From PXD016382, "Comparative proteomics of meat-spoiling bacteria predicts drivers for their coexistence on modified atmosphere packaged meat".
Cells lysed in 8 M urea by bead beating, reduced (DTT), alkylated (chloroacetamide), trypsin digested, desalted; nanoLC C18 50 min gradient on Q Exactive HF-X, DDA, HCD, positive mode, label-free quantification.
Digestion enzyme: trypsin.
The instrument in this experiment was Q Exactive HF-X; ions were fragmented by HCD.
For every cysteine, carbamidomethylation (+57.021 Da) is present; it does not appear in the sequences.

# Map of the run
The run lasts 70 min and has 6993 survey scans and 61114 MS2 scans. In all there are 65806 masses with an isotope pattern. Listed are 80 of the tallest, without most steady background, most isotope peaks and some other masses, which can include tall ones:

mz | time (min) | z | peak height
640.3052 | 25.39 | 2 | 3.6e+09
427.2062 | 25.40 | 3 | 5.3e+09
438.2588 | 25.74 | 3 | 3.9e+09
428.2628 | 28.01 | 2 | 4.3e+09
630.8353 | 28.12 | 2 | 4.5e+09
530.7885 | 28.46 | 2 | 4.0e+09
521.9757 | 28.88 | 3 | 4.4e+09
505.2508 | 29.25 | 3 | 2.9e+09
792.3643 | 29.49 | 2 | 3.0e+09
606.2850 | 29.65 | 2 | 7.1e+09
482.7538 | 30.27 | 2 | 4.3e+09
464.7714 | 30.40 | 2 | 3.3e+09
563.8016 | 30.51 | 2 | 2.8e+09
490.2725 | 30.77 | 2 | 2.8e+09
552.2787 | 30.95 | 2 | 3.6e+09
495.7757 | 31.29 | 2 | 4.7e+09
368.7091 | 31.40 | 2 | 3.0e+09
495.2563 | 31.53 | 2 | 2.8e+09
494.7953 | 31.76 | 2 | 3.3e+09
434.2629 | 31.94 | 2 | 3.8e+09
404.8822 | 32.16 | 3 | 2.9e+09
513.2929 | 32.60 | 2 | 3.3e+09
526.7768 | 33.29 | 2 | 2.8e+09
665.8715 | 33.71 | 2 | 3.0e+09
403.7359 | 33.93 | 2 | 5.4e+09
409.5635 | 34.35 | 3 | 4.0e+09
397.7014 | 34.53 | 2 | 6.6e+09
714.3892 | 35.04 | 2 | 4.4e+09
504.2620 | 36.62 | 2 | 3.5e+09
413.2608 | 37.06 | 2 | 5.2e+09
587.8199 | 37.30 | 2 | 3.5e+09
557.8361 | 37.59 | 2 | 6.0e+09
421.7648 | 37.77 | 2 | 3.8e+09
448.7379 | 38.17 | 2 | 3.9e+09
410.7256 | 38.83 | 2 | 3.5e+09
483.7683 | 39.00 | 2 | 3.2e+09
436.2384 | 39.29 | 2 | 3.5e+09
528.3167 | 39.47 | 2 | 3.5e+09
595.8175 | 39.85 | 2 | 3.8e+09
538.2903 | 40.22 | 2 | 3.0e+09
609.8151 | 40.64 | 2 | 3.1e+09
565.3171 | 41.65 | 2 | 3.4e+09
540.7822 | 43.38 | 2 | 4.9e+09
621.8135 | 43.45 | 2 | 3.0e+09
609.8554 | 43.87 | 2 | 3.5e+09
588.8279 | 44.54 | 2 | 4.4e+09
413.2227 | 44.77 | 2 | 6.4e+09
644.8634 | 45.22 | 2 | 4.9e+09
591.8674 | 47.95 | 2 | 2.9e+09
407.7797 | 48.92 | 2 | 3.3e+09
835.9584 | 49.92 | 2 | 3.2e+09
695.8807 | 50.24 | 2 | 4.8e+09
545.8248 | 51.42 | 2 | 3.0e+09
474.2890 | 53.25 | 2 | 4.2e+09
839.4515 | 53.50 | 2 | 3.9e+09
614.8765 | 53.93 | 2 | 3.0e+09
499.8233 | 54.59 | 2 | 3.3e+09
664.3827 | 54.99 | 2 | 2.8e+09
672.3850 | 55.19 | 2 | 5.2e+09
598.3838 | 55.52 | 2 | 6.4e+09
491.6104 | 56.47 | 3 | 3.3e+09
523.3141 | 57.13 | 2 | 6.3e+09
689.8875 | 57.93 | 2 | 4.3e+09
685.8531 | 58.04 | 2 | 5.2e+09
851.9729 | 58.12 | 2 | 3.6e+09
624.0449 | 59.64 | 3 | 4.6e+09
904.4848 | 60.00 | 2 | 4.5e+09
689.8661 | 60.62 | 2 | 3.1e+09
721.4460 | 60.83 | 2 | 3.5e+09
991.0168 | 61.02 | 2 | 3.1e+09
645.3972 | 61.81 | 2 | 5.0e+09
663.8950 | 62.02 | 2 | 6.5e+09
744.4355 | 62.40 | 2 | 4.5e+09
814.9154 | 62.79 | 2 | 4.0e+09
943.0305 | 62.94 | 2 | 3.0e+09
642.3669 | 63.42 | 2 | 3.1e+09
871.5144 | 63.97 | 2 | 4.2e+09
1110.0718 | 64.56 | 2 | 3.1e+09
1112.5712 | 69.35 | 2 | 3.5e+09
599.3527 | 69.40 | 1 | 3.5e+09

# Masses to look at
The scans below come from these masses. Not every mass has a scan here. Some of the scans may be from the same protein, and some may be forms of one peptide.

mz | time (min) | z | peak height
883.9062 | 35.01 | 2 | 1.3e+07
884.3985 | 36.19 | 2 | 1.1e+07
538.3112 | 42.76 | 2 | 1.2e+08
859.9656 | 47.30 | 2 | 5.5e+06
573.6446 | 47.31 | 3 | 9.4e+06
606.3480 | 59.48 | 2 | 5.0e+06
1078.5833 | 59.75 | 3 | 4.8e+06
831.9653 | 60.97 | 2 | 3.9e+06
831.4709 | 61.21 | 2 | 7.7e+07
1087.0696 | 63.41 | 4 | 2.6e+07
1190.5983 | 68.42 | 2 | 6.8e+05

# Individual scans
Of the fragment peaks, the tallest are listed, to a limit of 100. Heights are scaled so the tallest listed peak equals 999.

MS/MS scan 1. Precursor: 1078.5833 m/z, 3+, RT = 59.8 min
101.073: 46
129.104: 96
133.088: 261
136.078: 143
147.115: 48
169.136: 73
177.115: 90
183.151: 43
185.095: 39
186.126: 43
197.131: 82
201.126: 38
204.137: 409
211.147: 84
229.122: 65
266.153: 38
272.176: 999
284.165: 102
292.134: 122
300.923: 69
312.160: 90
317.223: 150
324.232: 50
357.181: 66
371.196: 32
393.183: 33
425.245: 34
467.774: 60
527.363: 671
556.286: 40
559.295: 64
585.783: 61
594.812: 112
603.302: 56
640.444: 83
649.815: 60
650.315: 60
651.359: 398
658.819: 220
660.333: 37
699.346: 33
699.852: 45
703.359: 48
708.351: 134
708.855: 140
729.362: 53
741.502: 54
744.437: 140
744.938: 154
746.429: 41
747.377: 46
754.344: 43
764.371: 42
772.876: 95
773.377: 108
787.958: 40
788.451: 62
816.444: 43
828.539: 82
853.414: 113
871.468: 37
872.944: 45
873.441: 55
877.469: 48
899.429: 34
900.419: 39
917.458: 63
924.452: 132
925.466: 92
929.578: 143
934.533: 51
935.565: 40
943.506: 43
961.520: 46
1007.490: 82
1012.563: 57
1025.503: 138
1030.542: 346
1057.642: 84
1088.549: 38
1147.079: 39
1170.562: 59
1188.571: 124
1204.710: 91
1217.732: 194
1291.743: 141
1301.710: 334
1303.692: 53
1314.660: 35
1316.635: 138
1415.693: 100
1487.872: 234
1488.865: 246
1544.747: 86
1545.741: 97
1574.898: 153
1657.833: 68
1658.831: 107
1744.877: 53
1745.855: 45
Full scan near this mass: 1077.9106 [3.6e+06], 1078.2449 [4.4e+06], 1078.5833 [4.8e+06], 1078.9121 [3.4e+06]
Interpretation: TTEIGHDVATYQVEISPVSFQTSTLPLIGK at M+2
Chance of being right: 0.99
Could also be: -
Peaks accounted for: 101.073 = immonium Q; 129.104 = y1-H2O; 136.078 = immonium Y; 147.115 = y1; 185.095 = b2-H2O; 186.126 = y2-H2O; 204.137 = y2; 266.153 = int SPV-H2O; 284.165 = int SPV; 317.223 = y3; 324.232 = int LPL; 357.181 = int QVE; 371.196 = int SPVS; 393.183 = int TYQ; 527.363 = y5; 559.295 = int PVSFQ; 585.783 = b11-H2O++; 640.444 = y6; 649.815 = b12-H2O++; 650.315 = b12-H2O++ isotope; 658.819 = b12++; 699.346 = b13-H2O++; 699.852 = b13-H2O++ isotope; 708.351 = b13++; 708.855 = b13++ isotope; 741.502 = y7; 744.437 = y14++; 744.938 = y14++ isotope; 754.344 = b7; 764.371 = b14-NH3++; 772.876 = b14++; 773.377 = b14++ isotope; 787.958 = y15++; 828.539 = y8; 853.414 = b8; 872.944 = b16++; 873.441 = b16++ isotope; 924.452 = b9; 929.578 = y9; 1007.490 = b10-H2O; 1025.503 = b10; 1057.642 = y10; 1170.562 = b11-H2O; 1188.571 = b11; 1204.710 = y11; 1291.743 = y12; 1316.635 = b12; 1415.693 = b13; 1487.872 = y14; 1488.865 = y14 isotope; 1544.747 = b14; 1545.741 = b14 isotope; 1574.898 = y15; 1657.833 = b15; 1658.831 = b15 isotope; 1744.877 = b16

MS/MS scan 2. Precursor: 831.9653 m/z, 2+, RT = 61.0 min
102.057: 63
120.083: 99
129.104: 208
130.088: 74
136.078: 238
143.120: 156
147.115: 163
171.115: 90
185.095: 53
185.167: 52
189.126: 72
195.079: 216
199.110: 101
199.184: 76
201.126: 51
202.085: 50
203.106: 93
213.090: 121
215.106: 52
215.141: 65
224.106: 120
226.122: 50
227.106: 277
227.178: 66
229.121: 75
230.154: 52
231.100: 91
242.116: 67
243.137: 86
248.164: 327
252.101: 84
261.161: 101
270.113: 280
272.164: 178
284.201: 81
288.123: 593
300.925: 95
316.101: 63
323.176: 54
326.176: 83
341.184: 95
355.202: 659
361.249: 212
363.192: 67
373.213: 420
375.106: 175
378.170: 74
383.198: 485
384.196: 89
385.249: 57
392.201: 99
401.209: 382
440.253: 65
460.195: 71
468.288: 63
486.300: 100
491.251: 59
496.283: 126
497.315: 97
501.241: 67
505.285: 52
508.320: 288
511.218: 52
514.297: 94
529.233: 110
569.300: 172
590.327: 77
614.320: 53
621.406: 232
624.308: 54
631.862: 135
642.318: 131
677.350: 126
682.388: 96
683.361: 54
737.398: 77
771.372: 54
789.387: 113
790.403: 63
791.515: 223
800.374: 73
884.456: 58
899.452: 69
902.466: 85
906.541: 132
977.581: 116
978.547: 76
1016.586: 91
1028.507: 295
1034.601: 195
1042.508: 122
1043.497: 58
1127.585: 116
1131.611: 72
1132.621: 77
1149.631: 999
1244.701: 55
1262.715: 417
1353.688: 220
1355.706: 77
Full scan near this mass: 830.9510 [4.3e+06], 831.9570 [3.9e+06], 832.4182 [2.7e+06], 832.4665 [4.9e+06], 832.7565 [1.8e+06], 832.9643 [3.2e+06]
Interpretation: ETGLLN[+0.9840]GADGILFITK
Chance of being right: 0.99
Could also be: -
Peaks accounted for: 102.057 = a1; 120.083 = immonium F; 129.104 = y1-H2O; 130.088 = y1-NH3; 143.120 = int GL-CO; 147.115 = y1; 171.115 = int GL; 199.184 = int LL-CO; 201.126 = int LN[+0.9840]-CO; 203.106 = a2; 213.090 = b2-H2O; 215.141 = int IT; 227.178 = int LL; 229.121 = int LN[+0.9840]; 230.154 = y2-H2O; 231.100 = b2; 248.164 = y2; 270.113 = b3-H2O; 272.164 = int TGL; 284.201 = int GLL; 288.123 = b3; 361.249 = y3; 373.213 = a4; 383.198 = b4-H2O; 385.249 = int TGLL; 401.209 = b4; 486.300 = a5; 496.283 = b5-H2O; 508.320 = y4; 514.297 = b5; 621.406 = y5; 631.862 = y12++; 791.515 = y7; 906.541 = y8; 977.581 = y9; 1016.586 = y10-H2O; 1034.601 = y10; 1131.611 = y11-H2O; 1132.621 = y11-H2O isotope; 1149.631 = y11; 1244.701 = y12-H2O; 1262.715 = y12

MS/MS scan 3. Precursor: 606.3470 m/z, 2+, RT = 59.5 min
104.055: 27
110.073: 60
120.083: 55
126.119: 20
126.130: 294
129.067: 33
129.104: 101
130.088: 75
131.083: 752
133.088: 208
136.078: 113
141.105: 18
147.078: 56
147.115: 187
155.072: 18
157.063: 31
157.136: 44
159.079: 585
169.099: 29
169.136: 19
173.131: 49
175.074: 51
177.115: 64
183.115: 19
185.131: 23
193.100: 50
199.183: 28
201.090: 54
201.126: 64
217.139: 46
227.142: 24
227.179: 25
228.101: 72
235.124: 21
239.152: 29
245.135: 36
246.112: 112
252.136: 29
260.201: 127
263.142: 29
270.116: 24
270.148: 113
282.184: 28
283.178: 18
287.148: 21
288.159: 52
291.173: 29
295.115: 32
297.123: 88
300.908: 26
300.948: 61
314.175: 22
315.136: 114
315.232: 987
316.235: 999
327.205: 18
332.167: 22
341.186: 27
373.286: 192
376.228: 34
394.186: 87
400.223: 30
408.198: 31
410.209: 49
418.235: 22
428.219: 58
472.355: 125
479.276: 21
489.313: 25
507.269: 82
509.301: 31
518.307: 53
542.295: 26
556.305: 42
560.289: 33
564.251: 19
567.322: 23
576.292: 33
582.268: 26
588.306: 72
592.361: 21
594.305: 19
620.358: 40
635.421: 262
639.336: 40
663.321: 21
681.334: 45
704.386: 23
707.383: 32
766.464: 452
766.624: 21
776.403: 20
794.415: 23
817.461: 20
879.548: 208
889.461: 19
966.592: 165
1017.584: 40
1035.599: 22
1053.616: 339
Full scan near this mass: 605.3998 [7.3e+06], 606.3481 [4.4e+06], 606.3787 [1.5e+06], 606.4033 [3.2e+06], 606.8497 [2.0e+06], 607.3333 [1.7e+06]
Interpretation: SASSLMYVLLK
Chance of being right: 0.99
Could also be: -
Peaks accounted for: 104.055 = immonium M; 129.104 = y1-H2O; 130.088 = y1-NH3; 131.083 = a2; 136.078 = immonium Y; 147.078 = int SS-CO; 147.115 = y1; 157.063 = int SS-H2O; 159.079 = b2; 173.131 = int SL-CO; 175.074 = int SS; 183.115 = int SL-H2O; 199.183 = int LL-CO; 201.126 = int SL; 217.139 = int LM-CO; 227.179 = int LL; 228.101 = b3-H2O; 245.135 = int LM; 246.112 = b3; 260.201 = y2; 263.142 = int YV; 270.148 = int SSL-H2O; 288.159 = int SSL; 295.115 = int MY; 315.136 = b4-H2O; 332.167 = int SLM; 373.286 = y3; 376.228 = int YVL; 394.186 = int MYV; 408.198 = int LMY; 428.219 = b5-H2O; 472.355 = y4; 489.313 = int YVLL; 507.269 = int LMYV; 518.307 = y9-H2O++; 635.421 = y5; 766.464 = y6; 879.548 = y7; 1035.599 = y9-H2O; 1053.616 = y9

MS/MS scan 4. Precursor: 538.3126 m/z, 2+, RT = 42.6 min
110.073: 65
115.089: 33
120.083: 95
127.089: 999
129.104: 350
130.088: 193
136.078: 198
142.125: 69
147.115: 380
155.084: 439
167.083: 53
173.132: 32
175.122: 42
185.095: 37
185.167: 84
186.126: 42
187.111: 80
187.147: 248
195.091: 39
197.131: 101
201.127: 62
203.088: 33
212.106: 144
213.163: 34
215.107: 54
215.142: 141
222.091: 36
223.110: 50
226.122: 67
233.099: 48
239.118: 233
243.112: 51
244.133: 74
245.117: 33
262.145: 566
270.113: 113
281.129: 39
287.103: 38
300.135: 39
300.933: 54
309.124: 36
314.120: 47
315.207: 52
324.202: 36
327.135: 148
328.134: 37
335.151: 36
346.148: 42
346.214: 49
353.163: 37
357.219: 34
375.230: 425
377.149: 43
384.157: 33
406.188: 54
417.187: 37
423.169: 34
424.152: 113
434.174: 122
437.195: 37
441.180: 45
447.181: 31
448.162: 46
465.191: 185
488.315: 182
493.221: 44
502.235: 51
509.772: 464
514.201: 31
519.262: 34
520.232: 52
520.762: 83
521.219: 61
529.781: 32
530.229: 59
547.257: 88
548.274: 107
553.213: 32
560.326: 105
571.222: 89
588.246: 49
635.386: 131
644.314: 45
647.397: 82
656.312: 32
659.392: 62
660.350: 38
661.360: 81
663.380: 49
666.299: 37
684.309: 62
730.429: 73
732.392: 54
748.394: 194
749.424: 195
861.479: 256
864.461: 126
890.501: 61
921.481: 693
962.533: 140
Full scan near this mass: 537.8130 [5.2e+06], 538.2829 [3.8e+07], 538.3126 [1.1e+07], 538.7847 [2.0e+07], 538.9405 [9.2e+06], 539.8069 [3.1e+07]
Interpretation: ITLSLSDAQK
Chance of being right: 0.99
Could also be: -
Peaks accounted for: 129.104 = y1-H2O; 130.088 = y1-NH3; 147.115 = y1; 187.147 = a2; 197.131 = b2-H2O; 215.142 = b2; 346.214 = y3; 548.274 = y5; 661.360 = y6; 748.394 = y7; 861.479 = y8; 962.533 = y9
Probably co-isolated: GPGDNFIIDK/2 at m/z 538.28, with 155.084 = b2; 212.106 = b3; 262.145 = y2; 327.135 = b4; 375.230 = y3; 441.180 = b5; 488.315 = y4; 588.246 = b6; 635.386 = y5; 864.461 = y7; 921.481 = y8

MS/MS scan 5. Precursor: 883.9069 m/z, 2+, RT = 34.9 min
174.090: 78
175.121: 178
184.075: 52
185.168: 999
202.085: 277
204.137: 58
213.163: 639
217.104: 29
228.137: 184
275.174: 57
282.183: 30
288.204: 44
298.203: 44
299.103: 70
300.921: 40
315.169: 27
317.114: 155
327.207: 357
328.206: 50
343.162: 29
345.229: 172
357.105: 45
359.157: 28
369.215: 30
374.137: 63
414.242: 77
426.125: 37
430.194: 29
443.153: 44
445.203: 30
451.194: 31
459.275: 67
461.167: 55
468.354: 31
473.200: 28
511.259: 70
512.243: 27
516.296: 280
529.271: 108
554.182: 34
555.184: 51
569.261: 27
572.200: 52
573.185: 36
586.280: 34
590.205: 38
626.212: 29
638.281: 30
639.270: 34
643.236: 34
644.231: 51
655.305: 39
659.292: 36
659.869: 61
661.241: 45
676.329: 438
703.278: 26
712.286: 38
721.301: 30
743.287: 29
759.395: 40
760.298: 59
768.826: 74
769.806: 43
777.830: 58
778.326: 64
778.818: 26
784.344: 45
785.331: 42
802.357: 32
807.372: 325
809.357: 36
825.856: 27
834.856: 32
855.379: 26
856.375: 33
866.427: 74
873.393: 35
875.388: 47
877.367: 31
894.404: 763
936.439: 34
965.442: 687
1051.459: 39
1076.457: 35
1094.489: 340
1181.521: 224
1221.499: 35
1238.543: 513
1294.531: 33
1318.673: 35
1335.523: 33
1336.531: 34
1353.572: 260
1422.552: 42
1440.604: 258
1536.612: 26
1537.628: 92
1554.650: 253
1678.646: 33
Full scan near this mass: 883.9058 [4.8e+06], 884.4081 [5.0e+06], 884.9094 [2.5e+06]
Interpretation: VINSDGSEASMCGNGLR
Chance of being right: 0.99
Could also be: -
Peaks accounted for: 174.090 = int NS-CO; 175.121 = y1; 184.075 = int NS-H2O; 185.168 = a2; 202.085 = int NS; 213.163 = b2; 228.137 = int IN; 288.204 = y2; 299.103 = int NSD-H2O; 315.169 = int INS; 317.114 = int NSD; 327.207 = b3; 328.206 = y3-NH3; 345.229 = y3; 374.137 = int NSDG; 414.242 = b4; 459.275 = y4; 511.259 = b5-H2O; 512.243 = b5-NH3; 516.296 = y5; 529.271 = b5; 569.261 = b6-NH3; 676.329 = y6; 712.286 = y14-NH3++; 768.826 = y15-H2O++; 777.830 = y15++; 778.326 = y15++ isotope; 807.372 = y7; 825.856 = y16-NH3++; 856.375 = b9-NH3; 875.388 = precursor-NH3++; 894.404 = y8; 965.442 = y9; 1094.489 = y10; 1181.521 = y11; 1238.543 = y12; 1353.572 = y13; 1440.604 = y14; 1537.628 = y15-NH3; 1554.650 = y15

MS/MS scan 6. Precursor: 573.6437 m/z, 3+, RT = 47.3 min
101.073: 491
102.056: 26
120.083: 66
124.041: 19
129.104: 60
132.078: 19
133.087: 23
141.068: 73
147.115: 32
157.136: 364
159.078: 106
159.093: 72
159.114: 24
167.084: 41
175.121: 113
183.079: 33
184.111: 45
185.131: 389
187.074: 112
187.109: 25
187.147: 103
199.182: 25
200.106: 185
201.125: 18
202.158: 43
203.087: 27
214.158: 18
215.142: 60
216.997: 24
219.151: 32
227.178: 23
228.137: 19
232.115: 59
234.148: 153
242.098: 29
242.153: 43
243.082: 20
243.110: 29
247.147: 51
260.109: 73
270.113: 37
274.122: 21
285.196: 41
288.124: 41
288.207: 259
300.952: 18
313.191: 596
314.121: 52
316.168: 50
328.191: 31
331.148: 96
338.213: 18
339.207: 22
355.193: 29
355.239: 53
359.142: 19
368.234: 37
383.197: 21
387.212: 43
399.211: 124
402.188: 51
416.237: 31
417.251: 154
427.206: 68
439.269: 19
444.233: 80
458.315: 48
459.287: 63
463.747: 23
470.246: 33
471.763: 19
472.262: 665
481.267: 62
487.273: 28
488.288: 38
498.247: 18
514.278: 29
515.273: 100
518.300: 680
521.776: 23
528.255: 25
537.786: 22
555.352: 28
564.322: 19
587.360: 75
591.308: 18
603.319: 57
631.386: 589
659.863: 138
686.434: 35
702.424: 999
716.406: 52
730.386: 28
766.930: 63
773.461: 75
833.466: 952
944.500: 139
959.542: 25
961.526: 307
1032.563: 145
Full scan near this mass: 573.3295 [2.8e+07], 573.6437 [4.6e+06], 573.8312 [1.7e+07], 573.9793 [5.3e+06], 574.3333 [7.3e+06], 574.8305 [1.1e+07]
Interpretation: GETLINQPFKELDSK
Chance of being right: 0.90
Could also be: -
Peaks accounted for: 101.073 = immonium Q; 102.056 = immonium E; 120.083 = immonium F; 129.104 = y1-H2O; 147.115 = y1; 159.078 = a2; 187.074 = b2; 234.148 = y2; 270.113 = b3-H2O; 288.124 = b3; 383.197 = b4-H2O; 537.786 = y9-NH3++; 591.308 = y5; 603.319 = y10++; 659.863 = y11++; 716.406 = y12++; 766.930 = y13++
Probably co-isolated: VSWSVVAAAGAK/2 at m/z 573.33, with 187.109 = b2; 417.251 = y5; 488.288 = y6; 587.360 = y7; 686.434 = y8; 773.461 = y9; 959.542 = y10

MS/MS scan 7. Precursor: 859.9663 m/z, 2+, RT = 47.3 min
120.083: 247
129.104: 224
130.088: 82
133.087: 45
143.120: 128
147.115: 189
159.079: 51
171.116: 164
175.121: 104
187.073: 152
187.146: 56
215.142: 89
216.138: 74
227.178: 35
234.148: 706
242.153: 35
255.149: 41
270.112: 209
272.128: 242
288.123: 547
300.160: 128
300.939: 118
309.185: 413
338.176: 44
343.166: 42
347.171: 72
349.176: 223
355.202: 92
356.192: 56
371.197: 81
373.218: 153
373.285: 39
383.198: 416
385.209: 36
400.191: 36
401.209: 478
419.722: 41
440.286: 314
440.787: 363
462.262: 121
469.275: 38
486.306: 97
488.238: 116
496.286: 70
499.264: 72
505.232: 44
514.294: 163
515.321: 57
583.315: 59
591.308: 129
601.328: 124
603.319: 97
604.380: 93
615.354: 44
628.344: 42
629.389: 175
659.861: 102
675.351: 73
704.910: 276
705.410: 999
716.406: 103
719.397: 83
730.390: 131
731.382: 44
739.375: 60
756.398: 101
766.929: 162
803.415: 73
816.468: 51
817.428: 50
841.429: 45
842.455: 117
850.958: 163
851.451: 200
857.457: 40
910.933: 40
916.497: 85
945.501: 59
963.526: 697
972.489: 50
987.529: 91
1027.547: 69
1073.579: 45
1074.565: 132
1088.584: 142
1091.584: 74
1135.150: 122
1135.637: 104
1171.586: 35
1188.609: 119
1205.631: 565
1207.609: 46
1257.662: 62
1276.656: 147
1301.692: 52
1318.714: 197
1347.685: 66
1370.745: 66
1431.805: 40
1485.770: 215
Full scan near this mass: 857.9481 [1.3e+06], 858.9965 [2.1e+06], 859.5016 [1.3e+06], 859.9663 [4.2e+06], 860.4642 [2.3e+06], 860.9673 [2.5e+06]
The same neutral mass as scan 6, in a different charge state and at about the same time. Shared peaks include scan 6's b3, y1, y2, y5, y10++, y11++, y12++ and y13++.
Interpretation: GETLINQPFKELDSK
Chance of being right: 0.99
Could also be: -
Peaks accounted for: 120.083 = immonium F; 129.104 = y1-H2O; 130.088 = y1-NH3; 147.115 = y1; 159.079 = a2; 187.073 = b2; 187.146 = int TL-CO; 215.142 = int TL; 216.138 = y2-H2O; 227.178 = int LI; 234.148 = y2; 270.112 = b3-H2O; 288.123 = b3; 349.176 = y3; 383.198 = b4-H2O; 401.209 = b4; 462.262 = y4; 496.286 = b5-H2O; 514.294 = b5; 591.308 = y5; 603.319 = y10++; 615.354 = int PFKEL; 628.344 = b6; 659.861 = y11++; 716.406 = y12++; 719.397 = y6; 730.390 = int PFKELD; 739.375 = b7-NH3; 756.398 = b7; 766.929 = y13++; 850.958 = precursor-H2O++; 851.451 = precursor-NH3++; 963.526 = y8; 1073.579 = y9-H2O; 1074.565 = y9-NH3; 1091.584 = y9; 1188.609 = y10-NH3; 1205.631 = y10; 1257.662 = b11; 1301.692 = y11-NH3; 1318.714 = y11; 1370.745 = b12; 1431.805 = y12; 1485.770 = b13

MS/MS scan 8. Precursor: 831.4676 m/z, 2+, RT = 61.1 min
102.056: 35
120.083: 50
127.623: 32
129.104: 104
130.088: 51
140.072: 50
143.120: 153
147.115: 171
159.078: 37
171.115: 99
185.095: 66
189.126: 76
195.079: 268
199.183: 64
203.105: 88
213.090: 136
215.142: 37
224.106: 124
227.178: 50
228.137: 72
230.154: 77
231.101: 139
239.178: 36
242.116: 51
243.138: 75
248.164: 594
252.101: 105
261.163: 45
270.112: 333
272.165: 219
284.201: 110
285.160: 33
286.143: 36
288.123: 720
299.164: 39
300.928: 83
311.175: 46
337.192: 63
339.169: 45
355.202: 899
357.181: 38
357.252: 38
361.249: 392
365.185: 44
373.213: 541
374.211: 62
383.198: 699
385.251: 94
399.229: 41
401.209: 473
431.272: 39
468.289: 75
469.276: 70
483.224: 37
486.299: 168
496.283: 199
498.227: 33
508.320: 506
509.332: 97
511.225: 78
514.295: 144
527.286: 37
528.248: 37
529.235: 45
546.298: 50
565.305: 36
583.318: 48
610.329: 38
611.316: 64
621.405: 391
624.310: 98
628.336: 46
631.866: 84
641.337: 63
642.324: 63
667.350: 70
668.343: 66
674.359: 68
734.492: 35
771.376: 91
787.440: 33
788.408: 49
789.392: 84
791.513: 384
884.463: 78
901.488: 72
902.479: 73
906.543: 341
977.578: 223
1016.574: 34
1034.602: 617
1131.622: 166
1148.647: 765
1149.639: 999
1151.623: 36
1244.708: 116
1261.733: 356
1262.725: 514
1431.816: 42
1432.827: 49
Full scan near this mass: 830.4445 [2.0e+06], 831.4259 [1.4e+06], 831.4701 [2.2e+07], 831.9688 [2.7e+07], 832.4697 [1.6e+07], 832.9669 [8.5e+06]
Against scan 2, this peptide measures about 1.00 Da lighter. Shared peaks include that scan's y2, y3, y4, y5, y7, y8, y9 and y10. Shifted by that mass: scan 2's y11 to 1148.647, y12 to 1261.733.
Interpretation: ETGLLNGADGILFITK
Chance of being right: 0.99
Could also be: -
Peaks accounted for: 102.056 = a1; 120.083 = immonium F; 129.104 = y1-H2O; 130.088 = y1-NH3; 143.120 = int GL-CO; 147.115 = y1; 159.078 = int TG; 171.115 = int GL; 199.183 = int LL-CO; 203.105 = a2; 213.090 = b2-H2O; 215.142 = int IT; 227.178 = int LL; 228.137 = int LN; 230.154 = y2-H2O; 231.101 = b2; 248.164 = y2; 261.163 = int LF; 270.112 = b3-H2O; 272.165 = int TGL; 284.201 = int GLL; 285.160 = int LNG; 286.143 = int DGI; 288.123 = b3; 357.181 = int ADGI; 361.249 = y3; 373.213 = a4; 383.198 = b4-H2O; 385.251 = int TGLL; 399.229 = int DGIL; 401.209 = b4; 431.272 = int GILF; 486.299 = a5; 496.283 = b5-H2O; 508.320 = y4; 514.295 = b5; 610.329 = b6-H2O; 611.316 = b6-NH3; 621.405 = y5; 628.336 = b6; 667.350 = b7-H2O; 734.492 = y6; 791.513 = y7; 906.543 = y8; 977.578 = y9; 1034.602 = y10; 1131.622 = y11-NH3; 1148.647 = y11; 1244.708 = y12-NH3; 1261.733 = y12

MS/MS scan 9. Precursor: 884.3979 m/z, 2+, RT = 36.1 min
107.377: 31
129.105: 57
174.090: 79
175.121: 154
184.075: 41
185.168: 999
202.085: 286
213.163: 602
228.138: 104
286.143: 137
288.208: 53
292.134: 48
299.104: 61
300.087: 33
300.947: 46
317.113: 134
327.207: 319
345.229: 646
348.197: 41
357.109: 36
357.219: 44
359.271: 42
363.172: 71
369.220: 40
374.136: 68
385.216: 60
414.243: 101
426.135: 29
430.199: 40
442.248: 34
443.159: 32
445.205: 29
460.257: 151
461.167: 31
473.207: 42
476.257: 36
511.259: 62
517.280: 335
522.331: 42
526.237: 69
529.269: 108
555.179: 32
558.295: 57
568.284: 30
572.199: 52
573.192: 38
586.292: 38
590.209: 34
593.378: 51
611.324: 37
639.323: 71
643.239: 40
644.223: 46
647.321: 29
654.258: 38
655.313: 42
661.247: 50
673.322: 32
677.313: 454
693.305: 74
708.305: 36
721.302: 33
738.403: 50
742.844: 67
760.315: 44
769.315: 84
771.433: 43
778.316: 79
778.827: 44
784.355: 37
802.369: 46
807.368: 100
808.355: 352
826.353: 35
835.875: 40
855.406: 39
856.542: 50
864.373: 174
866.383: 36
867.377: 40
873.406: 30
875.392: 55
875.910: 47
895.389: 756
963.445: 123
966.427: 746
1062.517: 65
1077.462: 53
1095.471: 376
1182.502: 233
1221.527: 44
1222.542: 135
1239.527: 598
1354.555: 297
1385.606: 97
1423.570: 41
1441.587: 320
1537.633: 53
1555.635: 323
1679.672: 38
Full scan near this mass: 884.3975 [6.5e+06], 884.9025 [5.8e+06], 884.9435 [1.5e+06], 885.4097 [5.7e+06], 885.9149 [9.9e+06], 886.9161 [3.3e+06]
Compared with scan 5, this peptide measures about 0.98 Da heavier. Shared peaks include that scan's b2, b3, b4, b5, y1, y2 and y3. Shifted by that mass: scan 5's y4 to 460.257, y5 to 517.280, y6 to 677.313, y7 to 808.355, y8 to 895.389.
Interpretation: VINSDGSEASMCGN[+0.9840]GLR
Chance of being right: 0.99
Could also be: -
Peaks accounted for: 174.090 = int NS-CO; 175.121 = y1; 184.075 = int NS-H2O; 185.168 = a2; 202.085 = int NS; 213.163 = b2; 228.138 = int IN; 286.143 = int N[+0.9840]GL; 288.208 = y2; 299.104 = int NSD-H2O; 317.113 = int NSD; 327.207 = b3; 345.229 = y3; 374.136 = int NSDG; 414.243 = b4; 430.199 = int INSD; 442.248 = y4-H2O; 460.257 = y4; 511.259 = b5-H2O; 517.280 = y5; 529.269 = b5; 558.295 = a6; 568.284 = b6-H2O; 586.292 = b6; 655.313 = b7-H2O; 673.322 = b7; 677.313 = y6; 721.302 = y14++; 769.315 = y15-H2O++; 778.316 = y15++; 784.355 = b8-H2O; 802.369 = b8; 808.355 = y7; 826.353 = y16-NH3++; 873.406 = b9; 875.392 = precursor-H2O++; 895.389 = y8; 966.427 = y9; 1077.462 = y10-H2O; 1095.471 = y10; 1182.502 = y11; 1239.527 = y12; 1354.555 = y13; 1423.570 = b14; 1441.587 = y14; 1537.633 = y15-H2O; 1555.635 = y15

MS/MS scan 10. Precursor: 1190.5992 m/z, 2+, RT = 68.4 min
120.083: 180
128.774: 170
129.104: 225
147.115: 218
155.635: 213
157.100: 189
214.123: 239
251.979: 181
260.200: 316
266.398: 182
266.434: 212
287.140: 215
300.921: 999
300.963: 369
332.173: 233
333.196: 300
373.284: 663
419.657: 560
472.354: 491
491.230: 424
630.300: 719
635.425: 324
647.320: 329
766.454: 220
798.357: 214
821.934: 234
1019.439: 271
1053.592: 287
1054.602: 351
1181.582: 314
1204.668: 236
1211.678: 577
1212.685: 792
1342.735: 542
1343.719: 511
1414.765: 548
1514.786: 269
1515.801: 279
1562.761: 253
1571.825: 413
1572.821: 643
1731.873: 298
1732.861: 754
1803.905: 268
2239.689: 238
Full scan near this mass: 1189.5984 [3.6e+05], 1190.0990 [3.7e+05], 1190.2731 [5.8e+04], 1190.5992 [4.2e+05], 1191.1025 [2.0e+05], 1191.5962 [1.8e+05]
Interpretation: GVGFTNACGTAMSASSLMYVLLK at M+2
Chance of being right: 0.98
Could also be: -
Peaks accounted for: 120.083 = immonium F; 129.104 = a2; 147.115 = y1; 157.100 = b2; 214.123 = b3; 260.200 = y2; 287.140 = int TNA; 373.284 = y3; 472.354 = y4; 630.300 = b7-NH3; 635.425 = y5; 647.320 = b7; 766.454 = y6; 1019.439 = b11-NH3; 1053.592 = y9; 1054.602 = y9 isotope; 1211.678 = y11; 1212.685 = y11 isotope; 1342.735 = y12; 1514.786 = y14; 1515.801 = y14 isotope; 1571.825 = y15; 1572.821 = y15 isotope; 1731.873 = y16

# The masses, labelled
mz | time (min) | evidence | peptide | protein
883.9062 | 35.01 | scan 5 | VINSDGSEASMCGNGLR | dapF
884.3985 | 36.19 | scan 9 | VINSDGSEASMCGN[+0.9840]GLR | dapF
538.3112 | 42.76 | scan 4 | ITLSLSDAQK | dapF
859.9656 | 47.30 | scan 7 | GETLINQPFKELDSK | dapF
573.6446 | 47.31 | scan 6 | GETLINQPFKELDSK | dapF
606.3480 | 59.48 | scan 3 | SASSLMYVLLK | dapF
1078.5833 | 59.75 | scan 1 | TTEIGHDVATYQVEISPVSFQTSTLPLIGK at M+2 | dapF
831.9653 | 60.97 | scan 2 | ETGLLN[+0.9840]GADGILFITK | dapF
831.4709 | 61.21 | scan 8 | ETGLLNGADGILFITK | dapF
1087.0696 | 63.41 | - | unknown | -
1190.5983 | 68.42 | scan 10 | GVGFTNACGTAMSASSLMYVLLK at M+2 | dapF

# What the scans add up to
- Scans 1, 2, 3, 4, 5, 6, 7, 8, 9 and 10: 7 peptides of Diaminopimelate epimerase (dapF, A0A2R8A198). These scans cover residues 43-58, 70-86, 115-159, 225-247 and 290-299 of its 330 residues.